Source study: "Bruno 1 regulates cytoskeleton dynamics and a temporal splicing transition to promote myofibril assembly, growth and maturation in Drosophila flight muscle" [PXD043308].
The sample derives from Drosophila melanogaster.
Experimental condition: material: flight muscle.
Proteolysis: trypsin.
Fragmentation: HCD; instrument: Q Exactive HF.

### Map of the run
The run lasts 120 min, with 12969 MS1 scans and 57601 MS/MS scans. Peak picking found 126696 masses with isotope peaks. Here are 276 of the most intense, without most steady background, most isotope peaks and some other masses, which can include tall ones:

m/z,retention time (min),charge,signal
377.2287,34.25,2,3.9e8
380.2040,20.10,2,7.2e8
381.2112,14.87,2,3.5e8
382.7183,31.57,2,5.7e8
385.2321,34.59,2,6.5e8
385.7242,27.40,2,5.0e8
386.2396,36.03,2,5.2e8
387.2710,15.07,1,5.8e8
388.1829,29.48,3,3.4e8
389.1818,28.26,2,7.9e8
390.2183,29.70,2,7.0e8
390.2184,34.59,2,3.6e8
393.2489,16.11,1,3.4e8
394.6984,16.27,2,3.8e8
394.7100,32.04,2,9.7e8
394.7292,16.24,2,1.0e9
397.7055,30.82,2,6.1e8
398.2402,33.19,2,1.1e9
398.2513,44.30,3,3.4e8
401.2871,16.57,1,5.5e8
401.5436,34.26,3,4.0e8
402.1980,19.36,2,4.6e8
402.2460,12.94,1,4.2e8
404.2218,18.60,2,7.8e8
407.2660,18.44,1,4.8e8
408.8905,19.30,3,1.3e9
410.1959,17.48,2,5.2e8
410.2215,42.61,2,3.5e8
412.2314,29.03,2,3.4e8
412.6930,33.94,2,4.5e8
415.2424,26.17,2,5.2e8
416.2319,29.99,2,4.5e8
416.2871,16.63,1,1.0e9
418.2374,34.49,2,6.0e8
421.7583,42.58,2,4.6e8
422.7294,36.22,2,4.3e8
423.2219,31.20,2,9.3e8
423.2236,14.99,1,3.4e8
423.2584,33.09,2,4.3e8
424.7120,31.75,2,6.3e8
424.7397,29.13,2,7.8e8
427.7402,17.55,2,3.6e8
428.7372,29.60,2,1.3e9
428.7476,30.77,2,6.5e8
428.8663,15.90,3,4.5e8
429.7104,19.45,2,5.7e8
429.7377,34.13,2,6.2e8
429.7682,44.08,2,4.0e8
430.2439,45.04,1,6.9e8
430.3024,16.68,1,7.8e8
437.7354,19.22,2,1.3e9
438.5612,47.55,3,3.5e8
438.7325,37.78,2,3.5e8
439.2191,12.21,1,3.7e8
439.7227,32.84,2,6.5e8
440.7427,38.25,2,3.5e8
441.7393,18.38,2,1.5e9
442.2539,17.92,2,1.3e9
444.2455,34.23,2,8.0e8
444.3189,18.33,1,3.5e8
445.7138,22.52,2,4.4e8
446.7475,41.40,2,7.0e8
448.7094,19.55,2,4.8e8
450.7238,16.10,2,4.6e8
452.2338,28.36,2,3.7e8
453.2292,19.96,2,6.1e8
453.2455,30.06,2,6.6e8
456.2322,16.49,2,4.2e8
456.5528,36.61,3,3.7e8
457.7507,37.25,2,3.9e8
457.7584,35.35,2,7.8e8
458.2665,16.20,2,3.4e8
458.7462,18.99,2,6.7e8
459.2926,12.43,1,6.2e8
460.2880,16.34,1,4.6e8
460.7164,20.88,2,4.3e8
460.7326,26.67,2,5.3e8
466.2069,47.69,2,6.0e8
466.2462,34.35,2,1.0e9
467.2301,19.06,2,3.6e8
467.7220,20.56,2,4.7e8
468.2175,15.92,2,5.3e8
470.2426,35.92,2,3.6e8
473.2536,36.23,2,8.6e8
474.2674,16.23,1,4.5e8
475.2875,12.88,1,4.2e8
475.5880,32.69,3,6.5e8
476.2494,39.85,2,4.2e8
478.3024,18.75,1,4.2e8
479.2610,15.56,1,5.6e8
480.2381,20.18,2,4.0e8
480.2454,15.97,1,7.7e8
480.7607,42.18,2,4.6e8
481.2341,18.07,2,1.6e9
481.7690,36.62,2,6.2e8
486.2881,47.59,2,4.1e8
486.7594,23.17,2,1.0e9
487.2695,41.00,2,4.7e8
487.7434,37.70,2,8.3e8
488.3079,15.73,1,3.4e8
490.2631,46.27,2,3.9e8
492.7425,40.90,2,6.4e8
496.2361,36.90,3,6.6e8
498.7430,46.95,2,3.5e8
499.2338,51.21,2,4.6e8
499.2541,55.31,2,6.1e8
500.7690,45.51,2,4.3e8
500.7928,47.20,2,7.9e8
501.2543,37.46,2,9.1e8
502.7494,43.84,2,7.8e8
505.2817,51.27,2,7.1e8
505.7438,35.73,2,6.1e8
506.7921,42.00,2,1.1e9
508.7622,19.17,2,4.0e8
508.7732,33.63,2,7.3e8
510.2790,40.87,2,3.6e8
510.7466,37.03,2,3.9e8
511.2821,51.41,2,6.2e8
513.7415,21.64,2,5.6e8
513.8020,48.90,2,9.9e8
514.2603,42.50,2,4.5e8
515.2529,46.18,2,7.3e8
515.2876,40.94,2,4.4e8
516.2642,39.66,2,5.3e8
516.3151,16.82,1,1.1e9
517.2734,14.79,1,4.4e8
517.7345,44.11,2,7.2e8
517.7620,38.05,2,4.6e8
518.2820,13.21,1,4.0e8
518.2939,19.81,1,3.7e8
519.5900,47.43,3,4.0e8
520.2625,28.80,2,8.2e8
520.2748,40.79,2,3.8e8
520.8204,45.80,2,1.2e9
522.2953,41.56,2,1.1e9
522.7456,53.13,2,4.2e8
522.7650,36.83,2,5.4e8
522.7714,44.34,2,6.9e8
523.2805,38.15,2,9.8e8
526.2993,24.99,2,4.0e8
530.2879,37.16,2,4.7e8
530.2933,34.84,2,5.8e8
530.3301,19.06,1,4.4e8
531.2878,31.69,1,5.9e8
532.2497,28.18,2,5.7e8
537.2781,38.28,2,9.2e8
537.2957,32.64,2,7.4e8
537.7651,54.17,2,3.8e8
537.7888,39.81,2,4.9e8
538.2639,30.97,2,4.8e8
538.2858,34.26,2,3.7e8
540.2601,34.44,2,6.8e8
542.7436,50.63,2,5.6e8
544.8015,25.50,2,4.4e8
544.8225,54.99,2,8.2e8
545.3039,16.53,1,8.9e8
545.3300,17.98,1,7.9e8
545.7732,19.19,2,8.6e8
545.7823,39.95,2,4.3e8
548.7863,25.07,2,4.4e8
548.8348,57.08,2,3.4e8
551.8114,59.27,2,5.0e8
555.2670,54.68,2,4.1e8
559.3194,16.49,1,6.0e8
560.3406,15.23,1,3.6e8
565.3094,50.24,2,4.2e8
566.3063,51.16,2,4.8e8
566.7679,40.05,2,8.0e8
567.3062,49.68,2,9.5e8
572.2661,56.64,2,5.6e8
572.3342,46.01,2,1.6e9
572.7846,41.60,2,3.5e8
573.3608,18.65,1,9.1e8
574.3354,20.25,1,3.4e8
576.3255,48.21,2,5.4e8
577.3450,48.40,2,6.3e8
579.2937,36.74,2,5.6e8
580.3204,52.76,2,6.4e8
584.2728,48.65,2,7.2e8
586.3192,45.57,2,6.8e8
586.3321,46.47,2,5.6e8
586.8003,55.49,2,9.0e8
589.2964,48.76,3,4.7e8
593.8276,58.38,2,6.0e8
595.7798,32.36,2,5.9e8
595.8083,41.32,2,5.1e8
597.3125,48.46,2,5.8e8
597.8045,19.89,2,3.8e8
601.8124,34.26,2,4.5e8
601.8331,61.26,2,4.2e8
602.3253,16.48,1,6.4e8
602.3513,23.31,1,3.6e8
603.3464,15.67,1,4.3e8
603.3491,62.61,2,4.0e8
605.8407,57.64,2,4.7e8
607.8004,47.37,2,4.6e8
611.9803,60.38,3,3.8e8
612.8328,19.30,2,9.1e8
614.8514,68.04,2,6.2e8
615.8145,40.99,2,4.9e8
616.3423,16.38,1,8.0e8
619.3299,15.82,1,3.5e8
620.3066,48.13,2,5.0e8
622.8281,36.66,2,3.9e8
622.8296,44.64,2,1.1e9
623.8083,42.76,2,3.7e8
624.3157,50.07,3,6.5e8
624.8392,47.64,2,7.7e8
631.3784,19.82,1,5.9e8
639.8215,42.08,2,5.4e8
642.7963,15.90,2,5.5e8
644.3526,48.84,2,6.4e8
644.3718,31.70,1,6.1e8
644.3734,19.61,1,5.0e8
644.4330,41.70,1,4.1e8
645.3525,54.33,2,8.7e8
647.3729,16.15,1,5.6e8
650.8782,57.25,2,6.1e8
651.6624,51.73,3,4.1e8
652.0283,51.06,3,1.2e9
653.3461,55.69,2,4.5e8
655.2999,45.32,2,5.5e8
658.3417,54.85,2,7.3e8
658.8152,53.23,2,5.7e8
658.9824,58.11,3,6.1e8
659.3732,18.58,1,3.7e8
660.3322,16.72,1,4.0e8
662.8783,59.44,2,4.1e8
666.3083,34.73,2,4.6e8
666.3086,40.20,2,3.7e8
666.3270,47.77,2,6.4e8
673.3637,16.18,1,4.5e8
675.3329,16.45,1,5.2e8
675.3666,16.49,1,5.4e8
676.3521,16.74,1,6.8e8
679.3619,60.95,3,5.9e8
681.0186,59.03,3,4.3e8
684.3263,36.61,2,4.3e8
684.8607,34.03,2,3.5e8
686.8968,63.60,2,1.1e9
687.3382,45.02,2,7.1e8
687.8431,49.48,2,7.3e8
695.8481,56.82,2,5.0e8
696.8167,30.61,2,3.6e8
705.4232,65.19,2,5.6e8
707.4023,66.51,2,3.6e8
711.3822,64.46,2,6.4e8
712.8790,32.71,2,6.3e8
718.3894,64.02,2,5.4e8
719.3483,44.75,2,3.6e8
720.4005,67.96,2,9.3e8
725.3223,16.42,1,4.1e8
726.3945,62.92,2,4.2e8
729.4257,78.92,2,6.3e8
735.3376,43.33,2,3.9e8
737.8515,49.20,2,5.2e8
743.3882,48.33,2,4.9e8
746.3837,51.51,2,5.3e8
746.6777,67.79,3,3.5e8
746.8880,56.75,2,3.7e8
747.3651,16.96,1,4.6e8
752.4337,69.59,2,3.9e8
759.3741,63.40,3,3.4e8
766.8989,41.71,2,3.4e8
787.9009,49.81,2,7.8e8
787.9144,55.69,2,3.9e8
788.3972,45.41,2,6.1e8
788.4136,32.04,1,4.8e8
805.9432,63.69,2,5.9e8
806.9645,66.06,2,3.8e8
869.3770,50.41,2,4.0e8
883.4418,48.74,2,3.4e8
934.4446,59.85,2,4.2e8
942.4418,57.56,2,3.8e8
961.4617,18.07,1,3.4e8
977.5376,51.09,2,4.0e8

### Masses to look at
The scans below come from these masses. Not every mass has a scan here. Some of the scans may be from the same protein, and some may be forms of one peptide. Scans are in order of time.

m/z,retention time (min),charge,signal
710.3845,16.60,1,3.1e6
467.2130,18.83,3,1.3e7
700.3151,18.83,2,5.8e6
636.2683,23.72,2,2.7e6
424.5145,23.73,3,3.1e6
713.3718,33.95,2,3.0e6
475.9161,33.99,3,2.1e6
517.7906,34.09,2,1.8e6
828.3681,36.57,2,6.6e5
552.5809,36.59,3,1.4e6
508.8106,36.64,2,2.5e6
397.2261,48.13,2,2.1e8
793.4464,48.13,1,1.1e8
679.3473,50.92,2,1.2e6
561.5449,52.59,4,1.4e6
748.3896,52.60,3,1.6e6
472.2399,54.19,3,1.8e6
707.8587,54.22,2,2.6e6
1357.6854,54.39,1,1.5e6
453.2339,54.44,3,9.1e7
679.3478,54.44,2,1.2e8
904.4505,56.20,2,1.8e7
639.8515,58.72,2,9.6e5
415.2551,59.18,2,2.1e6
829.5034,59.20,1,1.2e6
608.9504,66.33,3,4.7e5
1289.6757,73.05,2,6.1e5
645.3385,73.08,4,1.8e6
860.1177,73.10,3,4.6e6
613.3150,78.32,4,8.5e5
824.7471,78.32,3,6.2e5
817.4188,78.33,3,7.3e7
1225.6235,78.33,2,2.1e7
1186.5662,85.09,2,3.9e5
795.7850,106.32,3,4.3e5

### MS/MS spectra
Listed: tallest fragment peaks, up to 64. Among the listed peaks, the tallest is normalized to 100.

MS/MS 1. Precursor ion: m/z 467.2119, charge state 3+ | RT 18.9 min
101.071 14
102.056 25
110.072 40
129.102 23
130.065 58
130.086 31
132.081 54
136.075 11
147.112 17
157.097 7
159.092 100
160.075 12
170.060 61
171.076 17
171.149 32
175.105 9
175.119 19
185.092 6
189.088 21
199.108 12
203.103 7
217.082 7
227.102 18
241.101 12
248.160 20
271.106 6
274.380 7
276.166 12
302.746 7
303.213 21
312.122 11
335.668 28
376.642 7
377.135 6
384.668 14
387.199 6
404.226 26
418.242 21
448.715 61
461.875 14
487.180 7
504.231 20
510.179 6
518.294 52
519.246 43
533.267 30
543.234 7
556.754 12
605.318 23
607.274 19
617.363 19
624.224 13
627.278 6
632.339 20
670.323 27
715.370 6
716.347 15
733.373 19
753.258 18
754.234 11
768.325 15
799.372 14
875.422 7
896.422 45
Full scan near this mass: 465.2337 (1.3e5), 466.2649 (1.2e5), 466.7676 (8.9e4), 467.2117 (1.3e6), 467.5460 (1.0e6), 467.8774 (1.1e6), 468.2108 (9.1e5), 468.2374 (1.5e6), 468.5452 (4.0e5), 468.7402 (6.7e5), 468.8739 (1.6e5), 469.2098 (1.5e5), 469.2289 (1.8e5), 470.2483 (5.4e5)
Peak identities: 102.056 = immonium E, 110.072 = immonium H, 129.102 = y1-H2O+, 130.086 = y1-NH3+, 147.112 = y1+, 159.092 = immonium W, 303.213 = y2+, 335.668 = y5++, 418.242 = y3+, 448.715 = y7++, 504.231 = y8-H2O++, 533.267 = y4+, 556.754 = y9++, 607.274 = y10++, 670.323 = y5+, 799.372 = y6+, 896.422 = y7+
Ranking:
* WTSEPEHDDRK 0.99

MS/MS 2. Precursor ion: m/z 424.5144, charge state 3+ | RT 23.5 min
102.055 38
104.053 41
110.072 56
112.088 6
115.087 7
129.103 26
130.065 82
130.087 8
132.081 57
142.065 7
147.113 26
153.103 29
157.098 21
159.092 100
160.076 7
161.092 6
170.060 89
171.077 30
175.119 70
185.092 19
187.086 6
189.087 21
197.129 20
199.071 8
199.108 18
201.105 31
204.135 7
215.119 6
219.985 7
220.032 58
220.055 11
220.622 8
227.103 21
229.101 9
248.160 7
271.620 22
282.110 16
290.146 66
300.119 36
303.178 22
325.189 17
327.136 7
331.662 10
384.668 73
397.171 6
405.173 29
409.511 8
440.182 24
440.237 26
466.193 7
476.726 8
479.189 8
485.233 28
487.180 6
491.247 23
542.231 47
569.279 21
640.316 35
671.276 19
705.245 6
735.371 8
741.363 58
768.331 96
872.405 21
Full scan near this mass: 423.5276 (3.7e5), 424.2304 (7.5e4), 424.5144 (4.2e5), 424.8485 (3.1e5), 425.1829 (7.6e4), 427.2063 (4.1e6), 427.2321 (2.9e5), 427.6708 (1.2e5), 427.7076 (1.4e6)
Relative to scan 1, the neutral mass is about 128.09 Da lighter. Shifted by that mass, divided by the ion's charge: that scan's y2+ to 175.119 (y1+ here), y3+ to 290.146 (y2+ here), y4+ to 405.173 (y3+ here), y5+ to 542.231 (y4+ here), y5++ to 271.620 (y4++ here).
Peak identities: 102.055 = immonium E, 110.072 = immonium H, 112.088 = immonium R-NH3, 159.092 = immonium W, 175.119 = y1+, 271.620 = y4++, 290.146 = y2+, 327.136 = y5-H2O++, 384.668 = y6++, 405.173 = y3+, 440.182 = y7-H2O++, 479.189 = int(PEHD), 542.231 = y4+, 671.276 = y5+, 768.331 = y6+
Ranking:
* WTSEPEHDDR 0.99

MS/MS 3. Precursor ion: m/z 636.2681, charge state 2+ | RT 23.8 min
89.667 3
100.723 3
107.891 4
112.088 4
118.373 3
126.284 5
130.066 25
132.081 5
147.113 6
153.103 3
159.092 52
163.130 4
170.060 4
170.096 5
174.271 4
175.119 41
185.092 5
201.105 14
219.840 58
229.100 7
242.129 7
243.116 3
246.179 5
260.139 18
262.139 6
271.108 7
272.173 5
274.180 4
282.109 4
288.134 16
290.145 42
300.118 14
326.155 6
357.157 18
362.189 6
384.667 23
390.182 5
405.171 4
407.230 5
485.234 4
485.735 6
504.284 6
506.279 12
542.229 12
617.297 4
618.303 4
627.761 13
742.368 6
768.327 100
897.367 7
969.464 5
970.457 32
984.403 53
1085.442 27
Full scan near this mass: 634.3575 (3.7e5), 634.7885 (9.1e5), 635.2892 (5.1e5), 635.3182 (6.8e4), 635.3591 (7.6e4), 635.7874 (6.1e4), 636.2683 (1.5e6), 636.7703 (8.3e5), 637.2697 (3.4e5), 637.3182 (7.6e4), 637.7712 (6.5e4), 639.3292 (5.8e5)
Same neutral mass as scan 2, in a different charge state and at about the same time. The peaks in common include scan 2's y1+, y2+, y3+, y4+, y6+ and y6++.
Peak identities: 112.088 = immonium R-NH3, 159.092 = immonium W, 175.119 = y1+, 260.139 = a2+, 288.134 = b2+, 290.145 = y2+, 357.157 = b3-H2O+, 384.667 = y6++, 405.171 = y3+, 542.229 = y4+, 768.327 = y6+, 897.367 = y7+, 984.403 = y8+, 1085.442 = y9+
Ranking:
* WTSEPEHDDR 0.99

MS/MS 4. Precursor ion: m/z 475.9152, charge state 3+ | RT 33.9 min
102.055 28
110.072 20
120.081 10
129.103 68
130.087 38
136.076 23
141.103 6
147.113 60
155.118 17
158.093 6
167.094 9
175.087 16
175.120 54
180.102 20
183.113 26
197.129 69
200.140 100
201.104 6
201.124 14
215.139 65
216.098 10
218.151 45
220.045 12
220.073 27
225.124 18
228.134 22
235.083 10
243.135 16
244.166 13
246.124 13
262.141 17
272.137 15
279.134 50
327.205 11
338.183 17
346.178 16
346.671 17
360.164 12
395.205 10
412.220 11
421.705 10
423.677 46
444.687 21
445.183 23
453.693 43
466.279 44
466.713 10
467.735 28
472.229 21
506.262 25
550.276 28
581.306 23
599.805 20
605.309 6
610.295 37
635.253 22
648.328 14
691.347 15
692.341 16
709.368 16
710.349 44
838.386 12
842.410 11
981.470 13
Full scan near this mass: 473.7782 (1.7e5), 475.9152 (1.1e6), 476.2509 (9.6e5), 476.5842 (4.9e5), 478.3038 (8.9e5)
Peak identities: 102.055 = immonium E, 110.072 = immonium H, 129.103 = y1-H2O+, 130.087 = y1-NH3+, 147.113 = y1+, 200.140 = a2+, 201.104 = y4-NH3++, 201.124 = y2-NH3+, 218.151 = y2+, 228.134 = b2+, 327.205 = b3+, 395.205 = int(VTH(+57.02)), 421.705 = y7++, 472.229 = y8++, 550.276 = y10++, 599.805 = y11++, 648.328 = y6+, 842.410 = y7+
Ranking:
* NLVGVTH(+57.02)TEAEAK 0.85

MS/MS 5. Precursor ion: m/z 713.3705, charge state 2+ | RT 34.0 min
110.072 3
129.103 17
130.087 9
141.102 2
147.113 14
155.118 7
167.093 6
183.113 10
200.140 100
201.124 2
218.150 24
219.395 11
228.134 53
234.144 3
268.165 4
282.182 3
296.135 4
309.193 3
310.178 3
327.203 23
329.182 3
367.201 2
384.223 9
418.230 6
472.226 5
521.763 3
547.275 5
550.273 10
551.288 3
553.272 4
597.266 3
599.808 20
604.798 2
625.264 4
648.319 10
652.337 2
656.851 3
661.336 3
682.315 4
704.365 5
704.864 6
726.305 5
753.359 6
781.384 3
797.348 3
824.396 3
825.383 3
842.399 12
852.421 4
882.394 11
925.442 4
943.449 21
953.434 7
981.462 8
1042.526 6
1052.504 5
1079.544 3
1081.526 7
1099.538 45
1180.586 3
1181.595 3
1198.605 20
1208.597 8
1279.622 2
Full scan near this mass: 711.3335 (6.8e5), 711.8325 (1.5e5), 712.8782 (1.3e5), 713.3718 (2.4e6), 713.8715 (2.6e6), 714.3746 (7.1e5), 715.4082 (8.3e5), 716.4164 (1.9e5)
Same neutral mass as scan 4, at another charge and at about the same time. Recurring here: scan 4's b3+, y1+, y2+, y6+, y7+, y8++, y10++ and y11++.
Peak identities: 110.072 = immonium H, 129.103 = y1-H2O+, 130.087 = y1-NH3+, 147.113 = y1+, 200.140 = a2+, 201.124 = y2-NH3+, 218.150 = y2+, 228.134 = b2+, 296.135 = int(TH(+57.02)), 309.193 = b3-H2O+, 310.178 = b3-NH3+, 327.203 = b3+, 329.182 = y3-H2O+, 367.201 = b4-NH3+, 384.223 = b4+, 418.230 = y4+, 472.226 = y8++, 521.763 = y9++, 547.275 = y5+, 550.273 = y10++, 599.808 = y11++, 604.798 = b11++, 648.319 = y6+, 704.365 = precursor-H2O++, 704.864 = precursor-NH3++, 824.396 = y7-H2O+, 842.399 = y7+, 925.442 = y8-H2O+, 943.449 = y8+, 1042.526 = y9+, 1079.544 = b10+, 1081.526 = y10-H2O+, 1099.538 = y10+, 1180.586 = y11-H2O+, 1181.595 = y11-H2O+ 13C, 1198.605 = y11+, 1208.597 = b11+, 1279.622 = b12+
Ranking:
* NLVGVTH(+57.02)TEAEAK 0.90

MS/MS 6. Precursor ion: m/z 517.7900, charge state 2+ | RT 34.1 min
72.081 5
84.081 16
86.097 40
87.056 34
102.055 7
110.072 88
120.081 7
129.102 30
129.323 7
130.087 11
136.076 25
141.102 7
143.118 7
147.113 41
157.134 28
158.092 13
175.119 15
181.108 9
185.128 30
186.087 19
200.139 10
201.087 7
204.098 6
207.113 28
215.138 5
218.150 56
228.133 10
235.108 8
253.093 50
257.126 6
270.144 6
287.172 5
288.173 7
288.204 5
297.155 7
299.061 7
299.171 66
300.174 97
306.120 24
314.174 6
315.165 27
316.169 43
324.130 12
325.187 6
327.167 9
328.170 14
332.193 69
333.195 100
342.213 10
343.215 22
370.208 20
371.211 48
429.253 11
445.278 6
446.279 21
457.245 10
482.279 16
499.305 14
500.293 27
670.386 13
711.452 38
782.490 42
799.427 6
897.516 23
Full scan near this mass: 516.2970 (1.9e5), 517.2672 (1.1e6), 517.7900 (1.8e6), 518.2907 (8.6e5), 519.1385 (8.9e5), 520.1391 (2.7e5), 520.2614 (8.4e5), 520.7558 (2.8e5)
Peak identities: 72.081 = immonium V, 86.097 = immonium L/I, 110.072 = immonium H, 158.092 = y1-NH3+, 175.119 = y1+, 228.133 = int(AGV), 253.093 = b2+, 288.204 = y2+, 297.155 = int(APAG), 306.120 = b3-H2O+, 324.130 = b3+, 325.187 = int(PAGV), 711.452 = y7+, 782.490 = y8+, 897.516 = y9+
Ranking:
* HDAPAGVVLR 0.99

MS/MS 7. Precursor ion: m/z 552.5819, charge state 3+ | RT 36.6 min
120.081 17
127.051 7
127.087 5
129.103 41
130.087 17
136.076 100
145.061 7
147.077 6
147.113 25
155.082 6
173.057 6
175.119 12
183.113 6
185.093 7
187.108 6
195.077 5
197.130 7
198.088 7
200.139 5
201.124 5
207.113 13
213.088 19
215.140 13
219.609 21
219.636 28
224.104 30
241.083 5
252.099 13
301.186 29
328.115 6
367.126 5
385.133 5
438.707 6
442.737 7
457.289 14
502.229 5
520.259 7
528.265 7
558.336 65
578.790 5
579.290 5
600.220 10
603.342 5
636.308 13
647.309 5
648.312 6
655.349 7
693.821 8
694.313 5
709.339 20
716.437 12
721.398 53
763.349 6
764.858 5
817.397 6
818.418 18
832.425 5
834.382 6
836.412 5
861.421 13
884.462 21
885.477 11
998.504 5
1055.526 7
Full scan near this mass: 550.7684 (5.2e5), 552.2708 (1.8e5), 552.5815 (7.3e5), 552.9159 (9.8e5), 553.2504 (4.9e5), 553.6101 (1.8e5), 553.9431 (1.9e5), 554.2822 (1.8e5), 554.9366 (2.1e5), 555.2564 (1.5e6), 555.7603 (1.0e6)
Peak identities: 127.087 = int(GP-CO), 129.103 = y1-H2O+, 130.087 = y1-NH3+, 136.076 = immonium Y, 145.061 = a2+, 147.113 = y1+, 155.082 = int(GP), 173.057 = b2+, 185.093 = int(PD-CO), 187.108 = y2-NH3+, 213.088 = int(PD), 252.099 = b3-H2O+, 301.186 = y3+, 328.115 = int(PDD), 367.126 = b4-H2O+, 385.133 = b4+, 442.737 = y7++, 457.289 = y4+, 528.265 = y9++, 558.336 = y5+, 578.790 = y10++, 579.290 = y10++ 13C, 636.308 = y11++, 693.821 = y12++, 721.398 = y6+, 884.462 = y7+, 998.504 = y8+, 1055.526 = y9+
Ranking:
* DGPDDTGNYYTRPGK 0.99

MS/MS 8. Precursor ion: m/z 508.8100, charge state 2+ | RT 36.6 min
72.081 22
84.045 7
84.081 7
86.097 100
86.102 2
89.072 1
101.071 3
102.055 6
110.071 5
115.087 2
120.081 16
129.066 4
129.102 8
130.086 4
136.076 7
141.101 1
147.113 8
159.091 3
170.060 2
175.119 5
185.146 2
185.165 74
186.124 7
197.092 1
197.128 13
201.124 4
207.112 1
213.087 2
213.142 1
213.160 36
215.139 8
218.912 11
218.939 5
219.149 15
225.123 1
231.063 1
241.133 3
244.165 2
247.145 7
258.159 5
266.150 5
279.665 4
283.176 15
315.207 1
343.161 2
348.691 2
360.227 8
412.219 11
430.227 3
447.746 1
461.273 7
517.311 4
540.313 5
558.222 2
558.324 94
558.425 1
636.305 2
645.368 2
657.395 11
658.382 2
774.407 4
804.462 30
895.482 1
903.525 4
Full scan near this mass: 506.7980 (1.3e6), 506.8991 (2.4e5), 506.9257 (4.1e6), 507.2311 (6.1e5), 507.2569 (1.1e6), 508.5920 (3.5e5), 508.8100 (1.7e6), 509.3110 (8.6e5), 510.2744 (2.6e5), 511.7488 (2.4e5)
Peak identities: 72.081 = immonium V, 84.045 = immonium E-H2O, 84.081 = immonium K-NH3, 86.097 = immonium L/I, 102.055 = immonium E, 120.081 = immonium F, 129.102 = y1-H2O+, 130.086 = y1-NH3+, 147.113 = y1+, 185.165 = a2+, 197.128 = int(VP), 213.160 = b2+, 219.149 = int(VF-CO), 247.145 = int(VF), 279.665 = y4++, 283.176 = int(PK(+57.02)), 360.227 = b3+, 412.219 = int(PK(+57.02)E), 461.273 = y3+, 540.313 = y4-H2O+, 558.324 = y4+, 657.395 = y5+, 804.462 = y6+, 903.525 = y7+
Ranking:
* IVFVPK(+57.02)EK 0.65
* IVFVPKE(+57.02)K 0.10
These differ only in where the modification sits.

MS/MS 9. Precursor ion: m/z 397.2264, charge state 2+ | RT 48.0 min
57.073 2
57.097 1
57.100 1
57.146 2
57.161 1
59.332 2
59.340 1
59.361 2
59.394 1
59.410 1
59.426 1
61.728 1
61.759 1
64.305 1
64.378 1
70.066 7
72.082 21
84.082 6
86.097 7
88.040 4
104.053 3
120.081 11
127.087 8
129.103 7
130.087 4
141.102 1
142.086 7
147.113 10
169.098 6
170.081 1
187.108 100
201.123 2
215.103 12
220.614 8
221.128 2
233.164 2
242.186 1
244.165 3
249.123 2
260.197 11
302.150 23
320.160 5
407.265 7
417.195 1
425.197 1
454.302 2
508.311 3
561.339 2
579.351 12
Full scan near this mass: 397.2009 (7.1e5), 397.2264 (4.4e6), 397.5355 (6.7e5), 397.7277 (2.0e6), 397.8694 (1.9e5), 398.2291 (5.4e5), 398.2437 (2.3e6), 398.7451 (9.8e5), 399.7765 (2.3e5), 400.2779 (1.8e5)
Peak identities: 72.082 = immonium V, 84.082 = immonium K-NH3, 86.097 = immonium L/I, 88.040 = a1+, 120.081 = immonium F, 129.103 = y1-H2O+, 130.087 = y1-NH3+, 147.113 = y1+, 187.108 = a2+, 215.103 = b2+, 221.128 = int(TF-CO), 242.186 = y2-H2O+, 249.123 = int(TF), 260.197 = y2+, 302.150 = int(ATF-H2O), 320.160 = int(ATF), 407.265 = y3+, 508.311 = y4+, 561.339 = y5-H2O+, 579.351 = y5+
Ranking:
* DVATFLK 0.99

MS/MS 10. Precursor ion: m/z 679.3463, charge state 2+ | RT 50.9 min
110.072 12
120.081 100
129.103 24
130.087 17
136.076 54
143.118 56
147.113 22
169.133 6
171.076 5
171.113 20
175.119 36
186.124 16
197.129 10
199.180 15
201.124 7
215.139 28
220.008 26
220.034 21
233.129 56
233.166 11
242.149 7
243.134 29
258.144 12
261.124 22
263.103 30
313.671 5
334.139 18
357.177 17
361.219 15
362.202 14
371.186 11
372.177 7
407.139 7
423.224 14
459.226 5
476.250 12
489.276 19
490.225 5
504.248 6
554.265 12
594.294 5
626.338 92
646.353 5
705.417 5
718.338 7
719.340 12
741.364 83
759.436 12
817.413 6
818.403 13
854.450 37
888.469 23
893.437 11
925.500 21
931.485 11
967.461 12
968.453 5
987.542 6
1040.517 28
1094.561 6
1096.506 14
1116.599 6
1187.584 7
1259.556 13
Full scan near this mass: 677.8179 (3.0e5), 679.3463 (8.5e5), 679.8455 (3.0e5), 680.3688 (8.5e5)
Peak identities: 110.072 = immonium H, 120.081 = immonium F, 143.118 = a2+, 171.113 = b2+, 175.119 = y1+, 263.103 = int(FD), 334.139 = int(FDA), 361.219 = y3+, 371.186 = y6++, 476.250 = a5+, 489.276 = y4+, 504.248 = b5+, 594.294 = y10++, 626.338 = y5+, 741.364 = y6+, 854.450 = y7+, 1040.517 = y9+, 1187.584 = y10+
Ranking:
* GLFDALDHQSVR 0.99

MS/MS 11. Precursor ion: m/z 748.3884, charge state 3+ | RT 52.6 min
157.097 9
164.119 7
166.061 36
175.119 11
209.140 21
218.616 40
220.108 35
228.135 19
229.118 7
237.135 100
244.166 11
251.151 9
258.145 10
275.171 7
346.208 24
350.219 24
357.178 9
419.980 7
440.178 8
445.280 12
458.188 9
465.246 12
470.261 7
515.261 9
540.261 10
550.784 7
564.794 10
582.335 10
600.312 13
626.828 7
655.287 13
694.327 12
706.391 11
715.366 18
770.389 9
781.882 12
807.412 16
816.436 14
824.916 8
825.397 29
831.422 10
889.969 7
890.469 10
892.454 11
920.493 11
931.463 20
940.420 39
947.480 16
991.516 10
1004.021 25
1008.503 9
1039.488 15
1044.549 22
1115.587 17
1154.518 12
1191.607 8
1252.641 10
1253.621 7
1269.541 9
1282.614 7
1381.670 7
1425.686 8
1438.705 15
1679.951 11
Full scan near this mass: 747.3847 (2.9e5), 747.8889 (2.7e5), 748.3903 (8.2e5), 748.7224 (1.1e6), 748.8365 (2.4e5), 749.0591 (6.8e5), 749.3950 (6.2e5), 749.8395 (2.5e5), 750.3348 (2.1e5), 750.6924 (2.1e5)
Peak identities: 157.097 = int(VG), 209.140 = a2+, 228.135 = int(QV), 229.118 = int(LD), 237.135 = b2+, 251.151 = int(HL), 258.145 = y2-NH3+, 275.171 = y2+, 346.208 = y3+, 350.219 = b3+, 357.178 = int(DIQ), 445.280 = y4+, 465.246 = b4+, 470.261 = int(LDIQ), 564.794 = b10++, 582.335 = y5+, 600.312 = b11++, 626.828 = y11++, 706.391 = b6+, 715.366 = y19+++, 816.436 = y7+, 824.916 = y15-NH3++, 831.422 = b15++, 889.969 = y16++, 890.469 = y16++ 13C, 931.463 = y8+, 947.480 = y17++, 991.516 = b9+, 1004.021 = y18++, 1044.549 = y9+, 1115.587 = y10+, 1252.641 = y11+, 1381.670 = y12+, 1438.705 = y13+
Ranking:
* VHLDIQVGEHAIDYAHVAQK 0.99

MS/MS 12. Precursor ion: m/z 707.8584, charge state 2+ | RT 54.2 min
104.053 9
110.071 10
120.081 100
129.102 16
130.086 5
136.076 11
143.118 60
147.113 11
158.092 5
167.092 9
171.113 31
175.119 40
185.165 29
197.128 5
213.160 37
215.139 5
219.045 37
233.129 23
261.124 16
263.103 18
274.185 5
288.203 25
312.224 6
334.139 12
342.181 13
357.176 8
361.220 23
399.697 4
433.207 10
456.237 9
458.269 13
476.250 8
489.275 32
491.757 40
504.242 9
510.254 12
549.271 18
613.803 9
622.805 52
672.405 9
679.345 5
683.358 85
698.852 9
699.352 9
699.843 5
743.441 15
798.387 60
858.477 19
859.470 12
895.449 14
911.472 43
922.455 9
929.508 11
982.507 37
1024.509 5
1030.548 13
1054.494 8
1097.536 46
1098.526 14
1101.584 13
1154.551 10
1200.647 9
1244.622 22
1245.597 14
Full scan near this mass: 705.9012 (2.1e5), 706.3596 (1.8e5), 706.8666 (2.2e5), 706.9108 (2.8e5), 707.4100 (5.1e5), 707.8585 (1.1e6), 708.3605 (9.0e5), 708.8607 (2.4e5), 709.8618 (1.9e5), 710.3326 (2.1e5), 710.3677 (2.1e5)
Against scan 10, the neutral mass is about 57.02 Da heavier. Shared peaks include that scan's b2+, b5+, y1+, y3+ and y4+. Shifted by that mass, divided by the ion's charge: scan 10's y5+ to 683.358, y6+ to 798.387, y6++ to 399.697, y7+ to 911.472, y9+ to 1097.536.
Peak identities: 110.071 = immonium H, 120.081 = immonium F, 143.118 = a2+, 158.092 = y1-NH3+, 171.113 = b2+, 175.119 = y1+, 263.103 = int(FD), 274.185 = y2+, 334.139 = int(FDA), 361.220 = y3+, 399.697 = y6++, 433.207 = b4+, 456.237 = y7++, 476.250 = a5+, 489.275 = y4+, 491.757 = y8++, 504.242 = b5+, 549.271 = y9++, 613.803 = y10-H2O++, 622.805 = y10++, 679.345 = y11++, 683.358 = y5+, 698.852 = precursor-H2O++, 699.352 = precursor-NH3++, 798.387 = y6+, 911.472 = y7+, 982.507 = y8+, 1054.494 = b9+, 1097.536 = y9+
Ranking:
* GLFDALDH(+57.02)QSVR 0.90

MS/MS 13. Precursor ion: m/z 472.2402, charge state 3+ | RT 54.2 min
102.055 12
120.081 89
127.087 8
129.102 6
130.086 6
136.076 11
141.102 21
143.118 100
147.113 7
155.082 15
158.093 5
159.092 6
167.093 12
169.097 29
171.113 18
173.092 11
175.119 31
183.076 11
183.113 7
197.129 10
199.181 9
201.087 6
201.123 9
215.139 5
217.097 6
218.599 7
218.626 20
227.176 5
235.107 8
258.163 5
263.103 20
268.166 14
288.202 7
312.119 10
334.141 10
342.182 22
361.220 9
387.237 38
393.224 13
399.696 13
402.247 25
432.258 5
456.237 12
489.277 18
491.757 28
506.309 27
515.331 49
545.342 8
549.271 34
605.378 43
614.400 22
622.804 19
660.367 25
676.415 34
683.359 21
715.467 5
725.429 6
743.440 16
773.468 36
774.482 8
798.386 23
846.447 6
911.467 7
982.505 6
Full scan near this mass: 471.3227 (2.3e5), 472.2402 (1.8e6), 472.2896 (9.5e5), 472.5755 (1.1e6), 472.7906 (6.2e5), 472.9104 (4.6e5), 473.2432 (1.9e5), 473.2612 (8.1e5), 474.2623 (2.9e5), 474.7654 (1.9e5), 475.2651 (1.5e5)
Same neutral mass as scan 12, at another charge and at about the same time. Recurring here: scan 12's y6+, y6++, y7+, y7++, y8+, y8++, y9++ and y10++.
Peak identities: 120.081 = immonium F, 143.118 = a2+, 158.093 = y1-NH3+, 171.113 = b2+, 175.119 = y1+, 235.107 = int(FD-CO), 263.103 = int(FD), 334.141 = int(FDA), 342.182 = y5++, 361.220 = y3+, 399.696 = y6++, 456.237 = y7++, 489.277 = y4+, 491.757 = y8++, 549.271 = y9++, 622.804 = y10++, 683.359 = y5+, 798.386 = y6+, 911.467 = y7+, 982.505 = y8+
Ranking:
* GLFDALDH(+57.02)QSVR 0.90

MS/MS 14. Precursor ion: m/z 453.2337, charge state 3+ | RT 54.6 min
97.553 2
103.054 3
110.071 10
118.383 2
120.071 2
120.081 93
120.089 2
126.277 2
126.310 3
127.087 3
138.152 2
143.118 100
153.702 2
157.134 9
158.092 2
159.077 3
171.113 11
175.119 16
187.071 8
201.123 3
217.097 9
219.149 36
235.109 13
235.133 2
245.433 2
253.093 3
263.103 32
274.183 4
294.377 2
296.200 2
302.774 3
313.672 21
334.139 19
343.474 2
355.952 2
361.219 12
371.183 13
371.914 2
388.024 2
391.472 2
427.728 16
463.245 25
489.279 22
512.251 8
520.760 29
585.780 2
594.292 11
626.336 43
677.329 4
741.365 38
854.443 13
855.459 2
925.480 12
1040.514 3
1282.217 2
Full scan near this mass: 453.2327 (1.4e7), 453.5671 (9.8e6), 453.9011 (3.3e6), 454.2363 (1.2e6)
Same neutral mass as scan 10, in a different charge state, but 4 min later. Shared peaks include that scan's y3+, y4+, y5+, y6+, y6++, y7+, y9+ and y10++.
Peak identities: 110.071 = immonium H, 120.081 = immonium F, 143.118 = a2+, 158.092 = y1-NH3+, 159.077 = int(DA-CO), 171.113 = b2+, 175.119 = y1+, 187.071 = int(DA), 235.109 = int(FD-CO), 253.093 = int(DH), 263.103 = int(FD), 274.183 = y2+, 313.672 = y5++, 334.139 = int(FDA), 361.219 = y3+, 371.183 = y6++, 427.728 = y7++, 463.245 = y8++, 489.279 = y4+, 512.251 = y9-NH3++, 520.760 = y9++, 585.780 = y10-NH3++, 594.292 = y10++, 626.336 = y5+, 741.365 = y6+, 854.443 = y7+, 925.480 = y8+, 1040.514 = y9+
Ranking:
* GLFDALDHQSVR 0.99

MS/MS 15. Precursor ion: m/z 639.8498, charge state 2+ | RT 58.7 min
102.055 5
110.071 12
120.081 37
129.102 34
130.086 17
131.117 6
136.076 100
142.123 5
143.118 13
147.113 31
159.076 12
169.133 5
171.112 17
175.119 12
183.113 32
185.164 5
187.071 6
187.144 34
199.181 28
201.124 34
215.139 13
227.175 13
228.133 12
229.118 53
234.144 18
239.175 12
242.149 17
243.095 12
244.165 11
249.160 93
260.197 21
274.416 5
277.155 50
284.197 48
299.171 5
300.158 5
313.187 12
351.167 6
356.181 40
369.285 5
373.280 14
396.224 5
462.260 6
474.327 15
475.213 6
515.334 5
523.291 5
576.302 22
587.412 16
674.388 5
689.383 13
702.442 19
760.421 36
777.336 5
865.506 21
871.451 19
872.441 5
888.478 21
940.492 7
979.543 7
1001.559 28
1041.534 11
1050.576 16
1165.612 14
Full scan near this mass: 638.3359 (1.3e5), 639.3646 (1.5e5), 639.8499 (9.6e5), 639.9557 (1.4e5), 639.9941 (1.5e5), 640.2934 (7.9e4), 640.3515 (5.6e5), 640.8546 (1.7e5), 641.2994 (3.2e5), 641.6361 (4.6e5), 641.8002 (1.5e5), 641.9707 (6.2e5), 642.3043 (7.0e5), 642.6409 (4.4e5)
Peak identities: 129.102 = y1-H2O+, 130.086 = y1-NH3+, 136.076 = immonium Y, 147.113 = y1+, 201.124 = a2+, 229.118 = b2+, 260.197 = y2+, 300.158 = b3+, 373.280 = y3+, 474.327 = y4+, 587.412 = y5+, 702.442 = y6+, 865.506 = y7+, 979.543 = y8+, 1050.576 = y9+, 1165.612 = y10+
Ranking:
* LDANYDLTILK 0.99

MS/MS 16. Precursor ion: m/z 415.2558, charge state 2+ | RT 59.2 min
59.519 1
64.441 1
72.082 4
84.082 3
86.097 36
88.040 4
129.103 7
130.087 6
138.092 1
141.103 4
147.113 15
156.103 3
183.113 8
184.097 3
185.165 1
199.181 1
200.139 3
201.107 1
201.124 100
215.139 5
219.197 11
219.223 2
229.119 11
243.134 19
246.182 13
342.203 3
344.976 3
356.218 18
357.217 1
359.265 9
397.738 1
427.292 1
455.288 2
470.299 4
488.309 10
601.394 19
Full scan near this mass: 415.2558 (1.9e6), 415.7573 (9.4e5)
Peak identities: 72.082 = immonium V, 84.082 = immonium K-NH3, 86.097 = immonium L/I, 88.040 = a1+, 129.103 = y1-H2O+, 130.087 = y1-NH3+, 147.113 = y1+, 201.124 = a2+, 215.139 = int(LE-CO), 229.119 = b2+, 243.134 = int(LE), 246.182 = y2+, 342.203 = b3+, 356.218 = int(LLE), 359.265 = y3+, 455.288 = int(LELV), 470.299 = y4-H2O+, 488.309 = y4+, 601.394 = y5+
Ranking:
* DLLELVK 0.99

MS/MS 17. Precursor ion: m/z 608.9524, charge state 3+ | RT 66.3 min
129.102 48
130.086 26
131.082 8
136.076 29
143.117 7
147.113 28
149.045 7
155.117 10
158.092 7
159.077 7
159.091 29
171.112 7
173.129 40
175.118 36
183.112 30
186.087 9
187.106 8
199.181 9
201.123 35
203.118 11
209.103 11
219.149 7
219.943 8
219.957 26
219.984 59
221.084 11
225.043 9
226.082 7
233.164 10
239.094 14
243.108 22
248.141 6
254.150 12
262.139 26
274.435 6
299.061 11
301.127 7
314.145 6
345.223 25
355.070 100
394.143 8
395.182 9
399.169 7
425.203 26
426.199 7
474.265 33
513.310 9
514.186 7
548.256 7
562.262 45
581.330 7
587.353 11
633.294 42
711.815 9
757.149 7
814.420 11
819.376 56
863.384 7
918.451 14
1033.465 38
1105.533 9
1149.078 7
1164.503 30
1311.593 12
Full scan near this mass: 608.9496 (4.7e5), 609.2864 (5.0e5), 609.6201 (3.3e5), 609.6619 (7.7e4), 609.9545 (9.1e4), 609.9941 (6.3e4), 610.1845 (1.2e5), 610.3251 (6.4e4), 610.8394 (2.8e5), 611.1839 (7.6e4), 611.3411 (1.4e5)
Peak identities: 129.102 = y1-H2O+, 130.086 = y1-NH3+, 131.082 = int(SA-CO), 136.076 = immonium Y, 147.113 = y1+, 158.092 = int(AN-CO), 159.077 = int(SA), 159.091 = immonium W, 173.129 = a2+, 183.112 = b2-H2O+, 186.087 = int(AN), 201.123 = b2+, 209.103 = int(AH), 243.108 = int(NQ), 254.150 = b3-H2O+, 262.139 = y2+, 301.127 = int(HY), 314.145 = int(ANQ), 394.143 = int(FMD), 395.182 = int(WAH), 425.203 = y3+, 562.262 = y4+, 633.294 = y5+, 711.815 = y11-NH3++, 819.376 = y6+, 918.451 = y7+, 1033.465 = y8+, 1164.503 = y9+, 1311.593 = y10+
Ranking:
* LSANQFMDVWAHYDK 0.99

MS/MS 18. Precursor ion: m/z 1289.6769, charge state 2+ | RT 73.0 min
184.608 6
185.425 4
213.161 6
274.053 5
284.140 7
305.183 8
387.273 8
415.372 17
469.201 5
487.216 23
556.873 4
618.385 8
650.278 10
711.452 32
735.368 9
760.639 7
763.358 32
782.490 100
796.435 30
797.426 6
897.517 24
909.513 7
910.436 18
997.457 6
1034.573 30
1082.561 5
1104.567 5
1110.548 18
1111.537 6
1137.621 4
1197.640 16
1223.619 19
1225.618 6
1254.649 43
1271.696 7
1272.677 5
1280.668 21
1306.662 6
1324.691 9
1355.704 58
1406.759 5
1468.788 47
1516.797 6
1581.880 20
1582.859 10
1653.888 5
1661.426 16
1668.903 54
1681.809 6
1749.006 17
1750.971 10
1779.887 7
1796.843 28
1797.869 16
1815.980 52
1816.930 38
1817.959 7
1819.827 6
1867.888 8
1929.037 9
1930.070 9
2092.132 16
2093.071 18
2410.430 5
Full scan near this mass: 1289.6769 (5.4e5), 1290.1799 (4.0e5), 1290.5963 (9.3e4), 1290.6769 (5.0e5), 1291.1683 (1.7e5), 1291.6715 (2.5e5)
Relative to scan 6, the neutral mass is about 1543.77 Da heavier. Recurring here: that scan's y7+, y8+ and y9+. Shifted by that mass: that scan's b2+ to 1796.843 (b16+ here), b3+ to 1867.888 (b17+ here).
Peak identities: 213.161 = int(VL), 387.273 = y3+, 469.201 = b5-H2O+, 487.216 = b5+, 650.278 = b6+, 711.452 = y7+, 735.368 = a7+, 763.358 = b7+, 782.490 = y8+, 897.517 = y9+, 910.436 = b8+, 997.457 = b9+, 1034.573 = y10+, 1110.548 = b10+, 1197.640 = y11+, 1223.619 = b11+, 1225.618 = y23++, 1254.649 = y12+, 1280.668 = precursor-H2O++, 1306.662 = b12-H2O+, 1324.691 = b12+, 1355.704 = y13+, 1468.788 = y14+, 1581.880 = y15+, 1668.903 = y16+, 1681.809 = b15+, 1796.843 = b16+, 1815.980 = y17+, 1867.888 = b17+, 1929.037 = y18+, 2092.132 = y19+
Ranking:
* KGGEDYIFSLLTGYHDAPAGVVLR 0.90

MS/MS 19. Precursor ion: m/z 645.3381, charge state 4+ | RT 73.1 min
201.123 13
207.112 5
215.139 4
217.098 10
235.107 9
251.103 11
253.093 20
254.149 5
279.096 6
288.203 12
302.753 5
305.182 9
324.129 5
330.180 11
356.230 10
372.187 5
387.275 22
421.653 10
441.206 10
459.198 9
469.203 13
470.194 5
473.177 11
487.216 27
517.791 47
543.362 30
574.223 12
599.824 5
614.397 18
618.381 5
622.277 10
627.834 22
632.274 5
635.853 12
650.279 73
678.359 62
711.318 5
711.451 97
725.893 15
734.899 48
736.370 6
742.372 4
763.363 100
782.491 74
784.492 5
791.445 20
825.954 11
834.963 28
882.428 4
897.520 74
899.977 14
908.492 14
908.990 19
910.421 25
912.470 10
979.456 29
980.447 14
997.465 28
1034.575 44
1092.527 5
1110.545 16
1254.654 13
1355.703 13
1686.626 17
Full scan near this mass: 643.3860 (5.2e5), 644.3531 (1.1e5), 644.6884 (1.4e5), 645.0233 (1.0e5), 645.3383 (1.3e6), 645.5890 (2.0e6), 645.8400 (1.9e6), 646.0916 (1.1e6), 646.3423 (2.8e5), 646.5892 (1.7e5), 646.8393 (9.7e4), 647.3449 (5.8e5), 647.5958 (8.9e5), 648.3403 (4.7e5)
The same neutral mass as scan 18, at another charge and at about the same time. Recurring here: that scan's b10+, y3+, y7+, y8+, y9+, y10+, y12+ and y13+.
Peak identities: 201.123 = int(SL), 215.139 = int(LT), 235.107 = b5-H2O++, 251.103 = int(DY-CO), 253.093 = int(HD), 279.096 = int(DY), 288.203 = y2+, 324.129 = int(HDA), 356.230 = y7++, 372.187 = b4+, 387.275 = y3+, 459.198 = int(TGYH), 469.203 = b5-H2O+, 470.194 = b5-NH3+, 473.177 = int(GYHD), 487.216 = b5+, 517.791 = y10++, 543.362 = y5+, 614.397 = y6+, 627.834 = y12++, 632.274 = b6-H2O+, 650.279 = b6+, 678.359 = y13++, 711.451 = y7+, 725.893 = y14-H2O++, 734.899 = y14++, 763.363 = b7+, 782.491 = y8+, 791.445 = y15++, 825.954 = y16-H2O++, 834.963 = y16++, 897.520 = y9+, 899.977 = y17-NH3++, 908.492 = y17++, 908.990 = y17++ 13C, 910.421 = b8+, 979.456 = b9-H2O+, 980.447 = b9-NH3+, 997.465 = b9+, 1034.575 = y10+, 1092.527 = b10-H2O+, 1110.545 = b10+, 1254.654 = y12+, 1355.703 = y13+
Ranking:
* KGGEDYIFSLLTGYHDAPAGVVLR 0.99

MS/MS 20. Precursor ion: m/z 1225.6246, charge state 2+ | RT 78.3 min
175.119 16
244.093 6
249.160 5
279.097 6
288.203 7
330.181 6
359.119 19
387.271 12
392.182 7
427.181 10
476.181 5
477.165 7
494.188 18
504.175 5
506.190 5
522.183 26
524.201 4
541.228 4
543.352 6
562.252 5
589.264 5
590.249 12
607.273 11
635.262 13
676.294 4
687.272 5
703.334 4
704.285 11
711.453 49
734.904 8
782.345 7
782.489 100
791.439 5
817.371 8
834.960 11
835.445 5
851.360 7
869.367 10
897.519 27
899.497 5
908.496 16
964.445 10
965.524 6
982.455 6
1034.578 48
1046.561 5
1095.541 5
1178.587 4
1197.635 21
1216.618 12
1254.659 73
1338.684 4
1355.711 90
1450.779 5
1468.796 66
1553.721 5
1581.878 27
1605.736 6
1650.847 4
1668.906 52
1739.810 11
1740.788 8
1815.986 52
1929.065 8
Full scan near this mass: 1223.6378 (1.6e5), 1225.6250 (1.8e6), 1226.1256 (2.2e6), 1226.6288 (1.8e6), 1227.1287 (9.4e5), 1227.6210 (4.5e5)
Against scan 19, the neutral mass is about 128.09 Da lighter. The peaks in common include scan 19's y9+, y10+, y12+, y13+, y14++, y15++, y16++ and y17++. Moved by the same mass: that scan's b4+ to 244.093 (b3+ here), b5+ to 359.119 (b4+ here), b6+ to 522.183 (b5+ here), b7+ to 635.262 (b6+ here), b8+ to 782.345 (b7+ here).
Peak identities: 175.119 = y1+, 244.093 = b3+, 279.097 = int(DY), 288.203 = y2+, 359.119 = b4+, 387.271 = y3+, 392.182 = int(DYI), 494.188 = a5+, 504.175 = b5-H2O+, 522.183 = b5+, 543.352 = y5+, 607.273 = a6+, 635.262 = b6+, 711.453 = y7+, 734.904 = y14++, 782.345 = b7+, 782.489 = y8+, 791.439 = y15++, 834.960 = y16++, 851.360 = b8-H2O+, 869.367 = b8+, 897.519 = y9+, 899.497 = y17-H2O++, 908.496 = y17++, 964.445 = b9-H2O+, 982.455 = b9+, 1034.578 = y10+, 1046.561 = y19++, 1095.541 = b10+, 1178.587 = b11-H2O+, 1197.635 = y11+, 1216.618 = precursor-H2O++, 1254.659 = y12+, 1338.684 = y13-NH3+, 1355.711 = y13+, 1450.779 = y14-H2O+, 1468.796 = y14+, 1553.721 = b14+, 1581.878 = y15+, 1668.906 = y16+, 1739.810 = b16+, 1815.986 = y17+, 1929.065 = y18+
Ranking:
* GGEDYIFSLLTGYHDAPAGVVLR 0.99

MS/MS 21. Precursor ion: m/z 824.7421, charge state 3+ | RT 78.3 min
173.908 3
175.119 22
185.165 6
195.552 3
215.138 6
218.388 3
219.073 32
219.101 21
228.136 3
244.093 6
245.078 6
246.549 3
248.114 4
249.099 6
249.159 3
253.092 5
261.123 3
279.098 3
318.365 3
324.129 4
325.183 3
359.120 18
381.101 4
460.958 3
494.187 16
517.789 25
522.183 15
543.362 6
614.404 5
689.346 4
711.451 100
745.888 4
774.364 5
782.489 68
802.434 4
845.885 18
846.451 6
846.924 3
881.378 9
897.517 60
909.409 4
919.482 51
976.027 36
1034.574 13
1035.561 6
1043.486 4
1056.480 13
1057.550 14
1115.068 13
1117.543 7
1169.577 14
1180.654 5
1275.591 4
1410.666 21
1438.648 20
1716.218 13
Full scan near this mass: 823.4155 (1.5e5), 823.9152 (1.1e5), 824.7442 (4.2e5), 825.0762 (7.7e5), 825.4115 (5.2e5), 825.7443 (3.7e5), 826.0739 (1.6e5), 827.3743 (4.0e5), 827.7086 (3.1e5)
Peak identities: no ion series assigned
Ranking: unidentified

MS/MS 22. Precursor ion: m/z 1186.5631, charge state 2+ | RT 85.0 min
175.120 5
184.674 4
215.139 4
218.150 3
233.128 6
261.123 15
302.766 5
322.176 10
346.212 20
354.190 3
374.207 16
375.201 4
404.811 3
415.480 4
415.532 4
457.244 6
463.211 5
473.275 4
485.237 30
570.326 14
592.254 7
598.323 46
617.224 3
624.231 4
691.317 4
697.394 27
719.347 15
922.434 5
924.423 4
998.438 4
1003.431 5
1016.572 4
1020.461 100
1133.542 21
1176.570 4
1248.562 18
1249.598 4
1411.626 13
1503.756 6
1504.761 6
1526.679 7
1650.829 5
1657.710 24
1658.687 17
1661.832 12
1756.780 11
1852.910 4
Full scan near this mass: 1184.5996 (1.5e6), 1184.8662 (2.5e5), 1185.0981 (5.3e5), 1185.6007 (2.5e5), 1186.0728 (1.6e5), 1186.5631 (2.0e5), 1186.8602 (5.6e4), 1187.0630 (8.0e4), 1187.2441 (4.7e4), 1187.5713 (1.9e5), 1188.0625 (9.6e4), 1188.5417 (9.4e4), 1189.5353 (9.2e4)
Peak identities: no ion series assigned
Ranking: no confident match

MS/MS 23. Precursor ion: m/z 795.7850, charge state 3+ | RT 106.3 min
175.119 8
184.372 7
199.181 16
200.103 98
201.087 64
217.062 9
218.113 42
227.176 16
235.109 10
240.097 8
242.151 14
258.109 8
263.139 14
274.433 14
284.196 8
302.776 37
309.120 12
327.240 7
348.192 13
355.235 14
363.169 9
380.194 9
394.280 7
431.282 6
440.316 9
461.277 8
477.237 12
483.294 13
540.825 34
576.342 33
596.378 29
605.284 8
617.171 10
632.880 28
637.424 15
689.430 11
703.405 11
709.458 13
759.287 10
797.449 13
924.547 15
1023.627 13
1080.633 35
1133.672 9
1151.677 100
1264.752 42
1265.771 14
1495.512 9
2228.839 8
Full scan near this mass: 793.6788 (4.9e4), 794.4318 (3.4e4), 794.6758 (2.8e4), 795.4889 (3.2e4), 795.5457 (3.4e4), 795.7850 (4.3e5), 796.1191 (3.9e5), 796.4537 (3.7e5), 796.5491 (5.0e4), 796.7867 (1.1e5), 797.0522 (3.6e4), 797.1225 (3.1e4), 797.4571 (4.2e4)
Peak identities: 199.181 = a2+, 200.103 = y2-H2O+, 201.087 = y2-NH3+, 218.113 = y2+, 227.176 = b2+, 235.109 = int(YA), 240.097 = int(EQ-H2O), 242.151 = int(IGA), 258.109 = int(EQ), 284.196 = b3+, 327.240 = a4+, 348.192 = int(IYA), 355.235 = b4+, 461.277 = int(ALIY), 477.237 = int(YALE), 596.378 = b7+, 709.458 = b8+, 924.547 = b11+, 1023.627 = b12+, 1080.633 = b13+, 1133.672 = b14-H2O+, 1151.677 = b14+, 1264.752 = b15+
Ranking:
* LIGALGAITGGVGALIYALEQSVQA 0.90

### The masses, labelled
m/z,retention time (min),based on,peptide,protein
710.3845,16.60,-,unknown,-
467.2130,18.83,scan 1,WTSEPEHDDRK,Cyt-c1
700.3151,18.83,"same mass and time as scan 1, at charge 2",WTSEPEHDDRK,Cyt-c1
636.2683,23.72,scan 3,WTSEPEHDDR,Cyt-c1
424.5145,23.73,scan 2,WTSEPEHDDR,Cyt-c1
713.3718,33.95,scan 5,NLVGVTH(+57.02)TEAEAK,Cyt-c1
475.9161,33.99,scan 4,NLVGVTH(+57.02)TEAEAK,Cyt-c1
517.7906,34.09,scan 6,HDAPAGVVLR,Cyt-c1
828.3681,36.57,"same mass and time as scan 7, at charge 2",DGPDDTGNYYTRPGK,Cyt-c1
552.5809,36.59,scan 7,DGPDDTGNYYTRPGK,Cyt-c1
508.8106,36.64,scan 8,IVFVPK(+57.02)EK (uncertain),"Cyt-c1, if the peptide is right"
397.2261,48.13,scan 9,DVATFLK,Cyt-c1
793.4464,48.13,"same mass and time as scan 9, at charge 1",DVATFLK,Cyt-c1
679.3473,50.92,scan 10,GLFDALDHQSVR,Cyt-c1
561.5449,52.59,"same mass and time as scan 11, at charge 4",VHLDIQVGEHAIDYAHVAQK,eca
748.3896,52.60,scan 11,VHLDIQVGEHAIDYAHVAQK,eca
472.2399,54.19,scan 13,GLFDALDH(+57.02)QSVR,Cyt-c1
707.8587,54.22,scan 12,GLFDALDH(+57.02)QSVR,Cyt-c1
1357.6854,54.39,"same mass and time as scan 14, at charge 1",GLFDALDHQSVR,Cyt-c1
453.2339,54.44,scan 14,GLFDALDHQSVR,Cyt-c1
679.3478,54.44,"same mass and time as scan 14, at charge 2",GLFDALDHQSVR,Cyt-c1
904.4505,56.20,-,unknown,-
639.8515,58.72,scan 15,LDANYDLTILK,babos
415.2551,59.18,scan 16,DLLELVK,Cbp53E
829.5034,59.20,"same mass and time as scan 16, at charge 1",DLLELVK,Cbp53E
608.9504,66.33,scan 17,LSANQFMDVWAHYDK,Cbp53E
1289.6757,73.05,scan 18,KGGEDYIFSLLTGYHDAPAGVVLR,Cyt-c1
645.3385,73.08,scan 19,KGGEDYIFSLLTGYHDAPAGVVLR,Cyt-c1
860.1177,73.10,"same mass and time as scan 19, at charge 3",KGGEDYIFSLLTGYHDAPAGVVLR,Cyt-c1
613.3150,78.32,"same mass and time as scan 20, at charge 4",GGEDYIFSLLTGYHDAPAGVVLR,Cyt-c1
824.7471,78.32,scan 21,unknown,-
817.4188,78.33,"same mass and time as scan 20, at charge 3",GGEDYIFSLLTGYHDAPAGVVLR,Cyt-c1
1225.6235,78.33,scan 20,GGEDYIFSLLTGYHDAPAGVVLR,Cyt-c1
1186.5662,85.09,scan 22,unknown,-
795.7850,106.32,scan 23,LIGALGAITGGVGALIYALEQSVQA,Cyt-c1

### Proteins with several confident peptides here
- Scans 1, 2, 3, 4, 5, 6, 7, 9, 10, 12, 13, 14, 18, 19, 20 and 23: 10 peptides of Cytochrome c1, heme protein, mitochondrial (Cyt-c1, Q9VRL0). These scans cover residues 41-65, 81-92, 115-127, 137-151, 186-209 and 250-267 of its 307 residues. Scan 8 may belong here too.
- Scans 16 and 17: 2 peptides of Calbindin-32 (Cbp53E, P41044). These scans cover residues 35-49 and 255-261 of its 310 residues.